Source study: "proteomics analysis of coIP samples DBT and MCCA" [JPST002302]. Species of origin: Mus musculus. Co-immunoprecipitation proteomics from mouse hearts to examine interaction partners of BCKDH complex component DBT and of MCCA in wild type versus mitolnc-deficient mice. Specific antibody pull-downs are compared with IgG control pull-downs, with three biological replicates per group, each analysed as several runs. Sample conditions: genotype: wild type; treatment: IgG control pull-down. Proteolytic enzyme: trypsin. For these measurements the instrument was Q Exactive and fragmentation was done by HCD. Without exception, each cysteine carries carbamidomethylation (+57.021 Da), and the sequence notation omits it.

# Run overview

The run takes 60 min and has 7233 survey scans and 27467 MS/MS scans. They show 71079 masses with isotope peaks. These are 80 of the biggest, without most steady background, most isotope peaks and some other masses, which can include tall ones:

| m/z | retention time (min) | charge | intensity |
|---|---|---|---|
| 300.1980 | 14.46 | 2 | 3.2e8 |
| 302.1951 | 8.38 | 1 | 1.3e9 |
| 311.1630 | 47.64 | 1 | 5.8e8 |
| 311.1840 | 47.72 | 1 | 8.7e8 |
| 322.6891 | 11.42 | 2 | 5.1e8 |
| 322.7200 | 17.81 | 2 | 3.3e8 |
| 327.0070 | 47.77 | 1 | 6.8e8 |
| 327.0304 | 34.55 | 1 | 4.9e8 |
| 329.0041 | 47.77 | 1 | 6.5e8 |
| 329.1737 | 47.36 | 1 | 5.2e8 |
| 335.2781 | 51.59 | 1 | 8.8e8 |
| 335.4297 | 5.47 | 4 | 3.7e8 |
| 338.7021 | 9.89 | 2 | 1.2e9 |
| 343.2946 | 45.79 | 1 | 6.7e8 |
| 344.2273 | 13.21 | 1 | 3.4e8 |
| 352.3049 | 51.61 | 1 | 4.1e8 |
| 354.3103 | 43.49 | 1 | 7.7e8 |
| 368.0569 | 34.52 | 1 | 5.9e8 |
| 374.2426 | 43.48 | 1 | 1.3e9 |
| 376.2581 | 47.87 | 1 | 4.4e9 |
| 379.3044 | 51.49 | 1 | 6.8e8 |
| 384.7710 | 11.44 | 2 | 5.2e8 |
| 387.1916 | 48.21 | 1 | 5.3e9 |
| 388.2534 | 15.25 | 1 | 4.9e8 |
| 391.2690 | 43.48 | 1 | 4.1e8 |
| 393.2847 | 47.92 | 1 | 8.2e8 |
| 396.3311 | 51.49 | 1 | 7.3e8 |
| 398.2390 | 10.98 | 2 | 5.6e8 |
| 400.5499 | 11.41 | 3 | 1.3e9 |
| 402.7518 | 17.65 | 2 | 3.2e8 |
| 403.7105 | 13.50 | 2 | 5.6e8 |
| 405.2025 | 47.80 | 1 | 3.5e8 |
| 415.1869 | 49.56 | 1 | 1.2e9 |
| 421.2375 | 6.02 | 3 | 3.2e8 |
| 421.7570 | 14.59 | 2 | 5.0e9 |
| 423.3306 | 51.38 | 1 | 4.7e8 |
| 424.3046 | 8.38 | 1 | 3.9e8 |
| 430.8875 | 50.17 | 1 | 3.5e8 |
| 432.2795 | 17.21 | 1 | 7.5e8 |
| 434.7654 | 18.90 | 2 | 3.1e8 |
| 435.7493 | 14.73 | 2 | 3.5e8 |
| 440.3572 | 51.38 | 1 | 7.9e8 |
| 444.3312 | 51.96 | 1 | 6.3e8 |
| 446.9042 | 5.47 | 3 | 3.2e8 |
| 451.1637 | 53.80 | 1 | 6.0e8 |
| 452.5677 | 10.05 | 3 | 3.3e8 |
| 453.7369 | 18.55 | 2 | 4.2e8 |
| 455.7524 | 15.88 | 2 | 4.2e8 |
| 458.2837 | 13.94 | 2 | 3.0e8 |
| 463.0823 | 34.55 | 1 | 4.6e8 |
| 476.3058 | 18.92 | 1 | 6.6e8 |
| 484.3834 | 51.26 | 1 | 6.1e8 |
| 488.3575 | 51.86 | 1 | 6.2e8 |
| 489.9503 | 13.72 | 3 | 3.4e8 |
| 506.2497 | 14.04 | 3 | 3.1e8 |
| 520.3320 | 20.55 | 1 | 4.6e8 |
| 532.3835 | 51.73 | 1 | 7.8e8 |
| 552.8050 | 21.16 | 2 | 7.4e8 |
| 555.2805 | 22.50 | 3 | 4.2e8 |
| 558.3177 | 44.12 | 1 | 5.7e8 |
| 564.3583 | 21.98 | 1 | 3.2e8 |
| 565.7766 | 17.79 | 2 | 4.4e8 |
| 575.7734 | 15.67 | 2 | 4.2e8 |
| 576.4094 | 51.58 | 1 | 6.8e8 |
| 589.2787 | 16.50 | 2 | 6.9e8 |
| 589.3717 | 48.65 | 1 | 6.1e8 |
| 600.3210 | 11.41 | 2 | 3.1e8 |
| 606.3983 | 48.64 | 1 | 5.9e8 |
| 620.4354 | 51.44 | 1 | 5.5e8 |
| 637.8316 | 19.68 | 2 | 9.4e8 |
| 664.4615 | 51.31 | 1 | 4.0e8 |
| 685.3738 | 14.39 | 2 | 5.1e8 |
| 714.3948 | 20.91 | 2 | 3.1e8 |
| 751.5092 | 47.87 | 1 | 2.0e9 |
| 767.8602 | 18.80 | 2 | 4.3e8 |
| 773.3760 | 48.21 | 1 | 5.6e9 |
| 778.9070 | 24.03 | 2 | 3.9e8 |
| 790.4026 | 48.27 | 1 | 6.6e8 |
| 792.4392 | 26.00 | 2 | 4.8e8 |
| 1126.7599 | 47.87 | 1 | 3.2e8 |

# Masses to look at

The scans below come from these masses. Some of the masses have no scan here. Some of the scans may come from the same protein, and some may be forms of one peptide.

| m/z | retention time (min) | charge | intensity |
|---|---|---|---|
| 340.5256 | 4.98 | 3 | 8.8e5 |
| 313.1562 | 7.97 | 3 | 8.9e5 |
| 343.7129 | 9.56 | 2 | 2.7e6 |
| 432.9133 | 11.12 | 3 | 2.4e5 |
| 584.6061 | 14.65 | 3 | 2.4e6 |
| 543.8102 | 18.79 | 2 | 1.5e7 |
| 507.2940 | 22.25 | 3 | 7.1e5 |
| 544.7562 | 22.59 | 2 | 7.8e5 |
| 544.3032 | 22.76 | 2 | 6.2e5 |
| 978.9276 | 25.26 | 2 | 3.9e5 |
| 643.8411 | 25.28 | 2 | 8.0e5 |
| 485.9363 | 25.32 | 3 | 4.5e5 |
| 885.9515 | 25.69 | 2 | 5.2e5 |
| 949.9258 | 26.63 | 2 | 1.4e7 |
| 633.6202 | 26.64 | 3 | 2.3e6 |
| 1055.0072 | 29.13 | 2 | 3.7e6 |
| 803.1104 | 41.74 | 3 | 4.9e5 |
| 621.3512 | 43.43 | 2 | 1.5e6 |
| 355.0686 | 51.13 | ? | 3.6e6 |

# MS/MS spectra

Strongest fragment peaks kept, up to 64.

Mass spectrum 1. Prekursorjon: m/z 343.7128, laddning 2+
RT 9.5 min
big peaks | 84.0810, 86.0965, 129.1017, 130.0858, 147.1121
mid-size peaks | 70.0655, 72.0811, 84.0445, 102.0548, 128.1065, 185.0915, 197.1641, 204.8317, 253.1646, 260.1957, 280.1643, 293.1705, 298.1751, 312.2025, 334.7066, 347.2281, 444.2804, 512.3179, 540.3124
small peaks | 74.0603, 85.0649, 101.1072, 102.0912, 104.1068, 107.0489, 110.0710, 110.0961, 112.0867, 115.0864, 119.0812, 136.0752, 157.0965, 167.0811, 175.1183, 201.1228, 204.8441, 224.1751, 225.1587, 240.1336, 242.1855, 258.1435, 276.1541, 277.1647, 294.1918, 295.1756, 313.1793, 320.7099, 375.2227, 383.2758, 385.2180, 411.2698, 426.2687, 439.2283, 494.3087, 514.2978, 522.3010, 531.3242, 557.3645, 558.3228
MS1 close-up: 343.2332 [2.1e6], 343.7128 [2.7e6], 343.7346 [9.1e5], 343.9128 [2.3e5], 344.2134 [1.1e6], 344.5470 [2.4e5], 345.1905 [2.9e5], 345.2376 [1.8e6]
Rank 1: KPGGSLK
Probability: 40%
From: a variant or close relative of Ig-like domain-containing protein (Q9D8L4), if the peptide is right
What each peak is: y(1) +K 147.1121 | y(2) +L 260.1957 | y(3) +S 347.2281 | y(6) +PGG 558.3228 | b(6) 540.3124 | y(1)-H2O 129.1017 | y(1)-NH3 130.0858 | y(2)-H2O 242.1855 | b(6)-H2O 522.3010 | a(1) 101.1072 | a(6) 512.3179 | parent-H2O++ 334.7066 | internal GSL-H2O 240.1336 | internal GSL 258.1435 | imm(P) 70.0655 | imm(K-NH3) 84.0810 | imm(L/I) 86.0965

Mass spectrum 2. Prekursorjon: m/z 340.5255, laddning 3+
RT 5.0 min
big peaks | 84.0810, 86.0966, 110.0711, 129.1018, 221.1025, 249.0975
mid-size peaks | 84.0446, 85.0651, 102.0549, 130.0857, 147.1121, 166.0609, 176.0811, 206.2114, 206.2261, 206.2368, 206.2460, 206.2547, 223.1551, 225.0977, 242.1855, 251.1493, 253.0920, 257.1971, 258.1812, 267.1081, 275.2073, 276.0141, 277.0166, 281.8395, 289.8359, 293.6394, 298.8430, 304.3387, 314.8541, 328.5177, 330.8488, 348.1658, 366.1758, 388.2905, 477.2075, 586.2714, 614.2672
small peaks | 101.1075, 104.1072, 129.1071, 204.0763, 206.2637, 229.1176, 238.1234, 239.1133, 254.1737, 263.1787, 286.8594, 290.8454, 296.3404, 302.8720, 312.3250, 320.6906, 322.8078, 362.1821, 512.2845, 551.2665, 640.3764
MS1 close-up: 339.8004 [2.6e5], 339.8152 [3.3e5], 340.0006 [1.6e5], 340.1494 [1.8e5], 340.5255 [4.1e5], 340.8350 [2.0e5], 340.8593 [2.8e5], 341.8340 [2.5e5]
Rank 1: EHIDHIKK
Probability: 99%
From: Caveolae-associated protein 4 (Cavin4, A2AMM0)
What each peak is: y(1) +K 147.1121 | y(2) +K 275.2073 | y(3) +I 388.2905 | y(4)++ +H 263.1787 | y(5) +D 640.3764 | y(5)++ 320.6906 | b(2) +EH 267.1081 | y(1)-H2O 129.1018 | y(1)-NH3 130.0857 | y(2)-H2O 257.1971 | y(2)-NH3 258.1812 | b(2)-H2O 249.0975 | b(3)-H2O 362.1821 | b(4)-H2O 477.2075 | b(5)-H2O 614.2672 | a(1) 102.0549 | a(2) 239.1133 | internal HID 366.1758 | imm(E-H2O) 84.0446 | imm(K-NH3) 84.0810 | imm(L/I) 86.0966 | imm(K) 101.1075 | imm(H) 110.0711

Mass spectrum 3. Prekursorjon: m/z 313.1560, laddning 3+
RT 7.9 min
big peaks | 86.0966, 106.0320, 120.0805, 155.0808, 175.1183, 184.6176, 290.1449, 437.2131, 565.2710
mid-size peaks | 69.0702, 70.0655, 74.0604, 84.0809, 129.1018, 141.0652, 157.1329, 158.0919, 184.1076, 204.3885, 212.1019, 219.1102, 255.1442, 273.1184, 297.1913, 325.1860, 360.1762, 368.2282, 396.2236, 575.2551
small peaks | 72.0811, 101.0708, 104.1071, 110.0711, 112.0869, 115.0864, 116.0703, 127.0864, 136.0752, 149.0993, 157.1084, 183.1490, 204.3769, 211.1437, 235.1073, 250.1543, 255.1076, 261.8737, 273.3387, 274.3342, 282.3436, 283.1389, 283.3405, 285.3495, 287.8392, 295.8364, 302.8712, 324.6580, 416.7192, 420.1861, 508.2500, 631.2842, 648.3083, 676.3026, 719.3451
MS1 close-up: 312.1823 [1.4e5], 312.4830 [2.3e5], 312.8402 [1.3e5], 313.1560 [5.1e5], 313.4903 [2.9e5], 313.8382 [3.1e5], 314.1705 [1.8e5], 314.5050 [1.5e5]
Rank 1: FAACVVDR
Probability: 95%
From: Neuronal acetylcholine receptor subunit alpha-7 (Chrna7, P49582)
What each peak is: y(1) +R 175.1183 | y(5)++ 324.6580 | y(6) +A 719.3451 | y(6)++ 360.1762 | b(2) +FA 219.1102 | b(3) +A 290.1449 | b(6) +CVV 648.3083 | y(1)-H2O 157.1084 | y(1)-NH3 158.0919 | y(2)-NH3 273.1184 | y(5)-NH3 631.2842 | imm(V) 72.0811 | imm(R-NH3) 112.0869 | imm(F) 120.0805

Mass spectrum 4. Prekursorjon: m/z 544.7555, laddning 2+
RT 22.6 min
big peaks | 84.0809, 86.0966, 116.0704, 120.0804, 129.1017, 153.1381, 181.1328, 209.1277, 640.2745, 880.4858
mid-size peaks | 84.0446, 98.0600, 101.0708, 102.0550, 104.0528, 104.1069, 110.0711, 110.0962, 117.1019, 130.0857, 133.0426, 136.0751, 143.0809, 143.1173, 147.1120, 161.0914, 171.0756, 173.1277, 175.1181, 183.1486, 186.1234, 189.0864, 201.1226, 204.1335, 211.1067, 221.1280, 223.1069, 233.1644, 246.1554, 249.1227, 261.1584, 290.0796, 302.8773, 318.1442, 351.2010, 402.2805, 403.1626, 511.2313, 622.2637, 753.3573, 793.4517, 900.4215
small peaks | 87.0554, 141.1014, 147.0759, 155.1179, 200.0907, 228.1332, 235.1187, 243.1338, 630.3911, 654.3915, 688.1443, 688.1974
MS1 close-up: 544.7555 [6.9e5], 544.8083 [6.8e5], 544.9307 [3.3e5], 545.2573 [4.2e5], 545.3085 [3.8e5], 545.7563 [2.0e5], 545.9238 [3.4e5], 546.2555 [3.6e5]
Rank 1: STFIECFGK
Probability: 99%
From: Methylmalonic aciduria type A homolog, mitochondrial (Mmaa, Q8C7H1)
What each peak is: y(1) +K 147.1120 | y(2) +G 204.1335 | y(3) +F 351.2010 | y(4) +C 511.2313 | y(5) +E 640.2745 | y(6) +I 753.3573 | y(7) +F 900.4215 | b(2) +ST 189.0864 | y(1)-H2O 129.1017 | y(1)-NH3 130.0857 | y(2)-H2O 186.1234 | y(5)-H2O 622.2637 | b(2)-H2O 171.0756 | b(3)-H2O 318.1442 | a(2) 161.0914 | internal IEC 403.1626 | imm(E-H2O) 84.0446 | imm(K-NH3) 84.0809 | imm(L/I) 86.0966 | imm(E) 102.0550 | imm(F) 120.0804 | imm(C(cam)) 133.0426

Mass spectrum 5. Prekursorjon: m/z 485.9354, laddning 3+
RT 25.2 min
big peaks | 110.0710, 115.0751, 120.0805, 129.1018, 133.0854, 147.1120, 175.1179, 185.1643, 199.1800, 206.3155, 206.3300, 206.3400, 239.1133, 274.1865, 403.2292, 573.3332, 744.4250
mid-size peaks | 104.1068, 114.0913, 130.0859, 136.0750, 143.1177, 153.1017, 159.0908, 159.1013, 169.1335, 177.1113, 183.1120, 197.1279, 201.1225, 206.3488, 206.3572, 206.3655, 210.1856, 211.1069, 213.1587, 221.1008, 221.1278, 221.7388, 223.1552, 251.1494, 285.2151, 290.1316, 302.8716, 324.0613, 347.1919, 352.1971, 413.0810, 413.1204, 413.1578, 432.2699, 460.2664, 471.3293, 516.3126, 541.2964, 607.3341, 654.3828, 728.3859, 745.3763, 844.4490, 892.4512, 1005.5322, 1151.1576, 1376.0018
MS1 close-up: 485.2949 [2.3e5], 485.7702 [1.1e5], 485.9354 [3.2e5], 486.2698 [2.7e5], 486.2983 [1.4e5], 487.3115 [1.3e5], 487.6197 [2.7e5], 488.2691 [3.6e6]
Rank 1: LVTHLFGDGLEVR
Probability: 99%
From: Phenylalanine--tRNA ligase, mitochondrial (Fars2, Q99M01)
What each peak is: y(1) +R 175.1179 | y(2) +V 274.1865 | y(3) +E 403.2292 | y(4) +L 516.3126 | y(5) +G 573.3332 | y(7) +GD 745.3763 | y(8) +F 892.4512 | y(9) +L 1005.5322 | b(2) +LV 213.1587 | a(2) 185.1643 | internal THL 352.1971 | imm(H) 110.0710 | imm(F) 120.0805

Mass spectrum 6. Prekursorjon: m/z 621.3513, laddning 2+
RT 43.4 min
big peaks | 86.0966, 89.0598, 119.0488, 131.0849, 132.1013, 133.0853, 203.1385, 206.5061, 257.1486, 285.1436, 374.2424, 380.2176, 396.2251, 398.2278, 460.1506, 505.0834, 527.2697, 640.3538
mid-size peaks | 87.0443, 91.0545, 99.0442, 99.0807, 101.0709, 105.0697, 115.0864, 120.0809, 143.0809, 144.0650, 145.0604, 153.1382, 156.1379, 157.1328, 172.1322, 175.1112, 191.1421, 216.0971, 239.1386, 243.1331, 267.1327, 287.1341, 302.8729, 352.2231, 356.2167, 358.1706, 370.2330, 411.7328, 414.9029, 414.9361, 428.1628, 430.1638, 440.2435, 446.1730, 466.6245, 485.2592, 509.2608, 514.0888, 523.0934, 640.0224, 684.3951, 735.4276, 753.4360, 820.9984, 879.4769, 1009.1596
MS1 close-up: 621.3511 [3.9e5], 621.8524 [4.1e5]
Rank 1: [Acetyl]-ELIEIISGAAAL
Probability: 80%
From: ATP synthase F(1) complex subunit gamma, mitochondrial (Atp5f1c, Q91VR2), if the peptide is right
What each peak is: y(1) +L 132.1013 | y(2) +A 203.1385 | b(2) +[Acetyl]-EL 285.1436 | b(3) +I 398.2278 | b(4) +E 527.2697 | b(5) +I 640.3538 | b(6) +I 753.4360 | b(2)-H2O 267.1327 | b(3)-H2O 380.2176 | b(4)-H2O 509.2608 | b(6)-H2O 735.4276 | b(8)-H2O 879.4769 | a(1) 144.0650 | a(2) 257.1486 | a(3) 370.2330 | internal AA-CO 115.0864 | internal AA 143.0809 | internal SG 145.0604 | internal SGA 216.0971 | internal IE 243.1331 | internal SGAA 287.1341 | internal LIE 356.2167 | imm(L/I) 86.0966

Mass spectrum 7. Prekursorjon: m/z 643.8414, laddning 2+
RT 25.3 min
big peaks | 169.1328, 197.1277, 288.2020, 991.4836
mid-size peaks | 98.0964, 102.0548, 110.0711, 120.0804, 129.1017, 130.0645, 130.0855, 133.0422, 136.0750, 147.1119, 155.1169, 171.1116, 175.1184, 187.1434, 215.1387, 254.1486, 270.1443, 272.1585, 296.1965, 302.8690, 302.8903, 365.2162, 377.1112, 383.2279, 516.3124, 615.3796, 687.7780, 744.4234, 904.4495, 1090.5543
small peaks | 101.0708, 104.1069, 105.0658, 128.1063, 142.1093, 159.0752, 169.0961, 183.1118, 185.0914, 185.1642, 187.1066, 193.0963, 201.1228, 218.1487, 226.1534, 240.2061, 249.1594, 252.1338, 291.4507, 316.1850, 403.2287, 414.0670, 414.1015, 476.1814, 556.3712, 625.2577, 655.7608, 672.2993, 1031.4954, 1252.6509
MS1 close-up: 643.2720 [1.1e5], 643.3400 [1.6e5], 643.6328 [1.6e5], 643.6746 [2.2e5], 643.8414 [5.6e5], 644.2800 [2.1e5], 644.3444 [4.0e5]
Rank 1: [Delta:H(2)C(2)]-LGVSCEVIDLR
Probability: 85%
From: 2-oxoisovalerate dehydrogenase subunit beta, mitochondrial (Bckdhb, Q6P3A8)
What each peak is: y(1) +R 175.1184 | y(2) +L 288.2020 | y(3) +D 403.2287 | y(4) +I 516.3124 | y(5) +V 615.3796 | y(6) +E 744.4234 | y(7) +C 904.4495 | y(8) +S 991.4836 | y(9) +V 1090.5543 | b(2) +[Delta:H(2)C(2)]-LG 197.1277 | b(3) +V 296.1965 | b(4) +S 383.2279 | b(6) +CE 672.2993 | b(4)-H2O 365.2162 | a(2) 169.1328 | internal VS-H2O 169.0961 | internal VS 187.1066 | internal SCE 377.1112 | internal VSCE 476.1814 | imm(E) 102.0548 | imm(C(cam)) 133.0422

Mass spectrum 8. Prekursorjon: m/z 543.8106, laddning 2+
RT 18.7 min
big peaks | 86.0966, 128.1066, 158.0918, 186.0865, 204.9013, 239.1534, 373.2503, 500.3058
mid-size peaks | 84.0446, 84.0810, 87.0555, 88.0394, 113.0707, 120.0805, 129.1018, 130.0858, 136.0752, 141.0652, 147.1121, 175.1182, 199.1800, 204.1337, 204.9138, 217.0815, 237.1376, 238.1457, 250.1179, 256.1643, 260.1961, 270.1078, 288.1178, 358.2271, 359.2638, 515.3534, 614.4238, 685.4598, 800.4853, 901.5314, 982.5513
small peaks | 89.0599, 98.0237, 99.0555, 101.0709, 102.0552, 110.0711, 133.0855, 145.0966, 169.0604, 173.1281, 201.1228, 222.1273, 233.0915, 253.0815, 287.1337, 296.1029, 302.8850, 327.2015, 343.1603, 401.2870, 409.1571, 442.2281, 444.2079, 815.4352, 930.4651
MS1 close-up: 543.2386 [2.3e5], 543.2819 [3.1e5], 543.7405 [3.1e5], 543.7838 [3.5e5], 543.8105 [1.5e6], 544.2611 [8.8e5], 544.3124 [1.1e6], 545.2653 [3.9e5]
Rank 1: NATDAVGVVLK
Probability: 99%
From: Small ribosomal subunit protein mS29 (Dap3, Q9ER88)
What each peak is: y(1) +K 147.1121 | y(2) +L 260.1961 | y(3) +V 359.2638 | y(5) +GV 515.3534 | y(6) +V 614.4238 | y(7) +A 685.4598 | y(8) +D 800.4853 | y(9) +T 901.5314 | b(2) +NA 186.0865 | b(3) +T 287.1337 | y(1)-H2O 129.1018 | y(1)-NH3 130.0858 | b(2)-NH3 169.0604 | b(3)-NH3 270.1078 | a(1) 87.0555 | a(2) 158.0918 | internal VGV 256.1643 | internal ATD 288.1178 | internal AVGV 327.2015 | internal DAVG 343.1603 | imm(K-NH3) 84.0810 | imm(L/I) 86.0966 | imm(D) 88.0394

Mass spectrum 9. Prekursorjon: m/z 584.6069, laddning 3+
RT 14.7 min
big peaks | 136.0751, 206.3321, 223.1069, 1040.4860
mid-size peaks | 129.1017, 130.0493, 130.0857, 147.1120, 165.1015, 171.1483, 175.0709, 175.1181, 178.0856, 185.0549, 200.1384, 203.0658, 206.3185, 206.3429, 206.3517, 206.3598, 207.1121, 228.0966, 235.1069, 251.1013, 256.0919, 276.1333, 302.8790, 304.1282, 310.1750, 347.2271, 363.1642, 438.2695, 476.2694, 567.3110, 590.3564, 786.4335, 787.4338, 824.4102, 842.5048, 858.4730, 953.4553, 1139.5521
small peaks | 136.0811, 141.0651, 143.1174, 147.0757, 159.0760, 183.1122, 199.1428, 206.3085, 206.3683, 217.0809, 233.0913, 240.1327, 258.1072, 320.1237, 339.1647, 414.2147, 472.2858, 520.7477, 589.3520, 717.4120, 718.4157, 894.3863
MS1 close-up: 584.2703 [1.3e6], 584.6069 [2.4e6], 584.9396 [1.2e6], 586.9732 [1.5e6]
Rank 1: YSSFQVSEEQEKYK
Probability: 99%
From: Ficolin-1 (Fcn1, O70165)
What each peak is: y(1) +K 147.1120 | y(2) +Y 310.1750 | y(3) +K 438.2695 | y(4) +E 567.3110 | y(6) +EQ 824.4102 | y(7) +E 953.4553 | y(8) +S 1040.4860 | y(8)++ 520.7477 | y(9) +V 1139.5521 | b(2) +YS 251.1013 | y(1)-H2O 129.1017 | y(1)-NH3 130.0857 | y(2)-NH3++ 147.0757 | b(2)-H2O 233.0913 | b(3)-H2O 320.1237 | a(2) 223.1069 | internal SFQ 363.1642 | imm(Y) 136.0751

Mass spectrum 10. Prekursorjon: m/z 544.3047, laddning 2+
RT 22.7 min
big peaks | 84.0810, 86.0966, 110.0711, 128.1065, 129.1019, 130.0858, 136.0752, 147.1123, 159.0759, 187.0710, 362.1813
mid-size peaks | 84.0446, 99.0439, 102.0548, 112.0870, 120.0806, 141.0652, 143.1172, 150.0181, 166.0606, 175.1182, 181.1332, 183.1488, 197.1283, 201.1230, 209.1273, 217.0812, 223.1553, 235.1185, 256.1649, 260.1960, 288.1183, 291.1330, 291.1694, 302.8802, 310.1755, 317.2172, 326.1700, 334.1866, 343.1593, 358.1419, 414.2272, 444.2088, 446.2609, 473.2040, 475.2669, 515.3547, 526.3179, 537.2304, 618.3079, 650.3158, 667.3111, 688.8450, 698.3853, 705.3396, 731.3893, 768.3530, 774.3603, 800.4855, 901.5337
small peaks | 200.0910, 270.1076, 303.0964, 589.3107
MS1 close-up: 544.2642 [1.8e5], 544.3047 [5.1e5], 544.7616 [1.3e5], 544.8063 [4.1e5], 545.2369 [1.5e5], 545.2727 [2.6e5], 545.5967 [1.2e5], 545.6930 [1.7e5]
Against scan 8, the neutral mass is about 0.99 Da heavier. Recurring here: scan 8's y(1), y(2), y(5), y(8) and y(9). Shifted by that mass: that scan's b(2) to 187.0710, b(3) to 288.1183.
Rank 1: N[Deamidated]ATDAVGVVLK
Probability: 98%
From: Small ribosomal subunit protein mS29 (Dap3, Q9ER88)
What each peak is: y(1) +K 147.1123 | y(2) +L 260.1960 | y(5) +GVV 515.3547 | y(8) +DAV 800.4855 | y(9) +T 901.5337 | b(2) +N[Deamidated]A 187.0710 | b(3) +T 288.1183 | y(1)-H2O 129.1019 | y(1)-NH3 130.0858 | b(3)-H2O 270.1076 | a(2) 159.0759 | internal VGV 256.1649 | internal DAVG 343.1593 | imm(K-NH3) 84.0810 | imm(L/I) 86.0966

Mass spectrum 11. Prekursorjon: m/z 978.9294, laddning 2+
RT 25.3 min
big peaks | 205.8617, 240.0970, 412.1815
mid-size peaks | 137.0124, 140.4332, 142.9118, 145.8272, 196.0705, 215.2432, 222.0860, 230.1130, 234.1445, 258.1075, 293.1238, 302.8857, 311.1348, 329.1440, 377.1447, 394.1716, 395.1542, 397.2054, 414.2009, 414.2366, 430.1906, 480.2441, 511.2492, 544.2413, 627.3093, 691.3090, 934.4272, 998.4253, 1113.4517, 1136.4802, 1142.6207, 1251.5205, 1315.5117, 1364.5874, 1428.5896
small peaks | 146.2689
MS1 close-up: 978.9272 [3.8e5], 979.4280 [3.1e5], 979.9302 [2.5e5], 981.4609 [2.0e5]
Rank 1: [Acetyl]-NTATVLDSDGSYFM[Oxidation]YSK
Probability: 90%
From: Ig-like domain-containing protein (Q9D8L4)
What each peak is: y(2) +SK 234.1445 | y(3) +Y 397.2054 | y(4) +M[Oxidation] 544.2413 | y(5) +F 691.3090 | y(8) +GSY 998.4253 | y(9) +D 1113.4517 | y(11) +DS 1315.5117 | y(12) +L 1428.5896 | b(2) +[Acetyl]-NT 258.1075 | b(3) +A 329.1440 | b(4) +T 430.1906 | y(4)-CH4SO 480.2441 | y(5)-CH4SO 627.3093 | y(8)-CH4SO 934.4272 | y(10)-CH4SO 1136.4802 | y(12)-CH4SO 1364.5874 | b(2)-H2O 240.0970 | b(3)-H2O 311.1348 | b(4)-H2O 412.1815 | b(5)-H2O 511.2492 | a(2) 230.1130

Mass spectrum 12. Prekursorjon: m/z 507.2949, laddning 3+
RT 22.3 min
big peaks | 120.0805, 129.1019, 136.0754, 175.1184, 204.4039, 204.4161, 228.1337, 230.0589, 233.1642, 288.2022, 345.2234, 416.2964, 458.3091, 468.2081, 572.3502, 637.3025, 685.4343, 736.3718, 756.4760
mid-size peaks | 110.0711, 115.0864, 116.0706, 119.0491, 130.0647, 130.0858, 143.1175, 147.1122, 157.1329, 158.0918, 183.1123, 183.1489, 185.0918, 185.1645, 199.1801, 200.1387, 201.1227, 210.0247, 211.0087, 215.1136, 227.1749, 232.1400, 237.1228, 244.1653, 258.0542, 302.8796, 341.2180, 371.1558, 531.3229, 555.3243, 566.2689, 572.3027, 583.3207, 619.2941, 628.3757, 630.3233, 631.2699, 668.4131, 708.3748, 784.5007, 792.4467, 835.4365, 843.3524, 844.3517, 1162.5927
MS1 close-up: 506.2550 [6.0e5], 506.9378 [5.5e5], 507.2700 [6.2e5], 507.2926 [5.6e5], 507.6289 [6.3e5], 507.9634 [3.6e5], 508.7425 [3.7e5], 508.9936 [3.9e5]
Rank 1: AVQHSNVVINLIGR
Probability: 99%
From: NADH dehydrogenase [ubiquinone] 1 alpha subcomplex subunit 9, mitochondrial (Ndufa9, Q9DC69)
What each peak is: y(1) +R 175.1184 | y(2) +G 232.1400 | y(3) +I 345.2234 | y(4) +L 458.3091 | y(5) +N 572.3502 | y(6) +I 685.4343 | y(7) +V 784.5007 | b(6) 637.3025 | b(7) +V 736.3718 | b(8) +V 835.4365 | y(1)-NH3 158.0918 | y(2)-NH3 215.1136 | y(5)-NH3 555.3243 | y(6)-NH3 668.4131 | b(6)-H2O 619.2941 | a(2) 143.1175 | a(7) 708.3748 | internal INL 341.2180 | imm(H) 110.0711

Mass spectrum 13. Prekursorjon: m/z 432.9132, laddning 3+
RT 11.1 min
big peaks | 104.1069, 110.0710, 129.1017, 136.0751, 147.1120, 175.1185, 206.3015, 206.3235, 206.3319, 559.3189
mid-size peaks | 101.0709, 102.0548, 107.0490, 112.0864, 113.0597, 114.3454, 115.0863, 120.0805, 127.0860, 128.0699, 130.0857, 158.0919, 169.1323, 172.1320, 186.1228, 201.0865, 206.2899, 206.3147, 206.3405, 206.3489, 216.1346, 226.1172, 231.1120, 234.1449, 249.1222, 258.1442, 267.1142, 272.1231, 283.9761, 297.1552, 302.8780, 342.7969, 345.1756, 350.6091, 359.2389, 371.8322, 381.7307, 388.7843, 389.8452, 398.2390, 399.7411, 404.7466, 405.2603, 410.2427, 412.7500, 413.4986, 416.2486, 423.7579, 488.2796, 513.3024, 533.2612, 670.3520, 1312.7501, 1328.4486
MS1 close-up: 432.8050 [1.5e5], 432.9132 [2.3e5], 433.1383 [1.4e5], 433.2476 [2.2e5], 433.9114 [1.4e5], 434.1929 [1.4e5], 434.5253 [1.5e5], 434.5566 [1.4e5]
Rank 1: KLSSPPQAEAIR
Probability: 99%
From: N-lysine methyltransferase SMYD2 (Smyd2, Q8R5A0)
What each peak is: y(1) +R 175.1185 | y(3) +AI 359.2389 | y(4) +E 488.2796 | y(5) +A 559.3189 | b(4) 416.2486 | b(5) +P 513.3024 | y(1)-NH3 158.0919 | y(6)-NH3 670.3520 | b(4)-H2O 398.2390 | imm(Q) 101.0709 | imm(E) 102.0548 | imm(R-NH3) 112.0864

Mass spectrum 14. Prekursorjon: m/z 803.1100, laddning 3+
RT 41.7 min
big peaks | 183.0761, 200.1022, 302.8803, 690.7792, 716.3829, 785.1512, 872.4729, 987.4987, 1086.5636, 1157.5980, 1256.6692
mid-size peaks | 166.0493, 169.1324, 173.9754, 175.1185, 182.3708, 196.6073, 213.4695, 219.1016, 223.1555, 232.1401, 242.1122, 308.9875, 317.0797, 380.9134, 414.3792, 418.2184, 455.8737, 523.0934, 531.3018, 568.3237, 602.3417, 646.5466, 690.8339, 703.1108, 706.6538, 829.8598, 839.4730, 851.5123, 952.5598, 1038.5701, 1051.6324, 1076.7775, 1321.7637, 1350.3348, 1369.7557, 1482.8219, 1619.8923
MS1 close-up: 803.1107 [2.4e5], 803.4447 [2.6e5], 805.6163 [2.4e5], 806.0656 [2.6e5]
Rank 1: AQSALGLFHLLVAVDGVNALWGR
Probability: 99%
From: Small ribosomal subunit protein mS29 (Dap3, Q9ER88)
What each peak is: y(1) +R 175.1185 | y(2) +G 232.1401 | y(3) +W 418.2184 | y(4) +L 531.3018 | y(5) +A 602.3417 | y(6) +N 716.3829 | y(8) +GV 872.4729 | y(9) +D 987.4987 | y(10) +V 1086.5636 | y(11) +A 1157.5980 | y(12) +V 1256.6692 | y(13) +L 1369.7557 | y(15) +HL 1619.8923 | b(2) +AQ 200.1022 | b(10) 1038.5701 | b(13) +LVA 1321.7637 | b(2)-NH3 183.0761

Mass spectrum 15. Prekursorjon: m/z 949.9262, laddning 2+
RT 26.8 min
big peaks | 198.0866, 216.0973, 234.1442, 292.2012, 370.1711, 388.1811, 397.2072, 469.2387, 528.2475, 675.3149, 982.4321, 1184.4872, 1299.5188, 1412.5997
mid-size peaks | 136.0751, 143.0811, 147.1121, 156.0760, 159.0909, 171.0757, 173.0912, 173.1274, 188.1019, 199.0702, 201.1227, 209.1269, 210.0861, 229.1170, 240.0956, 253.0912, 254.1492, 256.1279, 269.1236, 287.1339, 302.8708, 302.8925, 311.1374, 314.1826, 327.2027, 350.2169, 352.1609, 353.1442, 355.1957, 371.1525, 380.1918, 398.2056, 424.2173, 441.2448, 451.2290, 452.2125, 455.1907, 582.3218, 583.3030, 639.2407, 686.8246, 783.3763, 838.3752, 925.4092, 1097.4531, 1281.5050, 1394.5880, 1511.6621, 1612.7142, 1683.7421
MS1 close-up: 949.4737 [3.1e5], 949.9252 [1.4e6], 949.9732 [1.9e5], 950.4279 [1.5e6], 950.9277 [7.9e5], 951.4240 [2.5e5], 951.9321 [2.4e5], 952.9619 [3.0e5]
Rank 1: NTATVLDSDGSYFMYSK
Probability: 99%
From: Ig-like domain-containing protein (Q9D8L4)
What each peak is: y(1) +K 147.1121 | y(2) +S 234.1442 | y(3) +Y 397.2072 | y(4) +M 528.2475 | y(5) +F 675.3149 | y(6) +Y 838.3752 | y(7) +S 925.4092 | y(8) +G 982.4321 | y(9) +D 1097.4531 | y(10) +S 1184.4872 | y(11) +D 1299.5188 | y(12) +L 1412.5997 | y(13) +V 1511.6621 | y(14) +T 1612.7142 | y(15) +A 1683.7421 | b(2) +NT 216.0973 | b(3) +A 287.1339 | b(4) +T 388.1811 | y(11)-H2O 1281.5050 | y(12)-H2O 1394.5880 | b(2)-H2O 198.0866 | b(2)-NH3 199.0702 | b(3)-H2O 269.1236 | b(4)-H2O 370.1711 | b(4)-NH3 371.1525 | b(5)-H2O 469.2387 | b(6)-H2O 582.3218 | b(6)-NH3 583.3030 | a(2) 188.1019 | internal TA 173.0912 | internal TV-CO 173.1274 | internal TV 201.1227 | internal LD 229.1170 | internal YF 311.1374 | internal GSYF 455.1907 | imm(Y) 136.0751

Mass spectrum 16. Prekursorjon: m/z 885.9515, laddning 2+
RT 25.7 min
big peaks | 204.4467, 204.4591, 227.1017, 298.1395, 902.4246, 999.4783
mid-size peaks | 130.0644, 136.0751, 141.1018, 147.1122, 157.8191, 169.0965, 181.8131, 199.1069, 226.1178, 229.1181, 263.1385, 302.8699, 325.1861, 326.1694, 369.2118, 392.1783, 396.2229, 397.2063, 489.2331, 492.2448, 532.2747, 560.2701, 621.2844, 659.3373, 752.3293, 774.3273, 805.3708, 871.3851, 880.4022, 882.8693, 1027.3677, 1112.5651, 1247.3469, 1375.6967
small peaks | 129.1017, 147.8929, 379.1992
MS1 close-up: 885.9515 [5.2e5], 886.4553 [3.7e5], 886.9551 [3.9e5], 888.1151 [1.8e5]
Rank 1: APQ[Deamidated]VYVLPPPAEEMTK
Probability: 99%
From: Ig-like domain-containing protein (Q9D8L4)
What each peak is: y(1) +K 147.1122 | y(3) +MT 379.1992 | y(7) 805.3708 | y(8) +P 902.4246 | y(9) +P 999.4783 | y(10) +L 1112.5651 | b(2) +AP 169.0965 | b(3) +Q[Deamidated] 298.1395 | b(4) +V 397.2063 | b(5) +Y 560.2701 | b(6) +V 659.3373 | y(1)-H2O 129.1017 | a(2) 141.1018 | a(4) 369.2118 | a(5) 532.2747 | internal PQ[Deamidated]-CO 199.1069 | internal PQ[Deamidated] 227.1017 | internal Q[Deamidated]V 229.1181 | internal VY 263.1385 | internal PQ[Deamidated]V 326.1694 | internal Q[Deamidated]VY 392.1783 | internal PQ[Deamidated]VY 489.2331 | internal PPPAE 492.2448 | internal PPPAEE 621.2844 | imm(Y) 136.0751

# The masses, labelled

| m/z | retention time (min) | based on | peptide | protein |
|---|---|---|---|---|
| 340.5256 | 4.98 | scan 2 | EHIDHIKK | Cavin4 |
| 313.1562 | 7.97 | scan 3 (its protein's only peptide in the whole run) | FAACVVDR | Chrna7 (rests on one peptide) |
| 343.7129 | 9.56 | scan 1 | KPGGSLK (only a guess) | a variant or close relative of Ig-like domain-containing protein (Q9D8L4), if the peptide is right |
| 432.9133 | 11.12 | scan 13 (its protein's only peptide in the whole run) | KLSSPPQAEAIR | Smyd2 (rests on one peptide) |
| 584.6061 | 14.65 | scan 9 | YSSFQVSEEQEKYK | Fcn1 |
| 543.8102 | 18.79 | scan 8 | NATDAVGVVLK | Dap3 |
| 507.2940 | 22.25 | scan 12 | AVQHSNVVINLIGR | Ndufa9 |
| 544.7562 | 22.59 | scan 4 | STFIECFGK | Mmaa |
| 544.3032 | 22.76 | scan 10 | N[Deamidated]ATDAVGVVLK | Dap3 |
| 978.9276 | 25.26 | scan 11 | [Acetyl]-NTATVLDSDGSYFM[Oxidation]YSK | Ig-like domain-containing protein (Q9D8L4) |
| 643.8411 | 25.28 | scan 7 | [Delta:H(2)C(2)]-LGVSCEVIDLR | Bckdhb |
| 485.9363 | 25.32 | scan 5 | LVTHLFGDGLEVR | Fars2 |
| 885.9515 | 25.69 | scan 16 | APQ[Deamidated]VYVLPPPAEEMTK | Ig-like domain-containing protein (Q9D8L4) |
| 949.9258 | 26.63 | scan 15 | NTATVLDSDGSYFMYSK | Ig-like domain-containing protein (Q9D8L4) |
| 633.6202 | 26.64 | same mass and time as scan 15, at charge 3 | NTATVLDSDGSYFMYSK | Ig-like domain-containing protein (Q9D8L4) |
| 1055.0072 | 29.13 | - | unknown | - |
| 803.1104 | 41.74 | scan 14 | AQSALGLFHLLVAVDGVNALWGR | Dap3 |
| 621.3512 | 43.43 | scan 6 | [Acetyl]-ELIEIISGAAAL (uncertain) | Atp5f1c, if the peptide is right |
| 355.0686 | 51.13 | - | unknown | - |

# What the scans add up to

- Scans 8, 10 and 14: 2 peptides of Small ribosomal subunit protein mS29 (Dap3, Q9ER88). These scans cover residues 228-238 and 242-264 of its 391 residues.
- Scans 11, 15 and 16: 2 peptides of Ig-like domain-containing protein (Q9D8L4). These scans cover residues 371-386 and 419-435 of its 473 residues. Scan 1 may belong here too.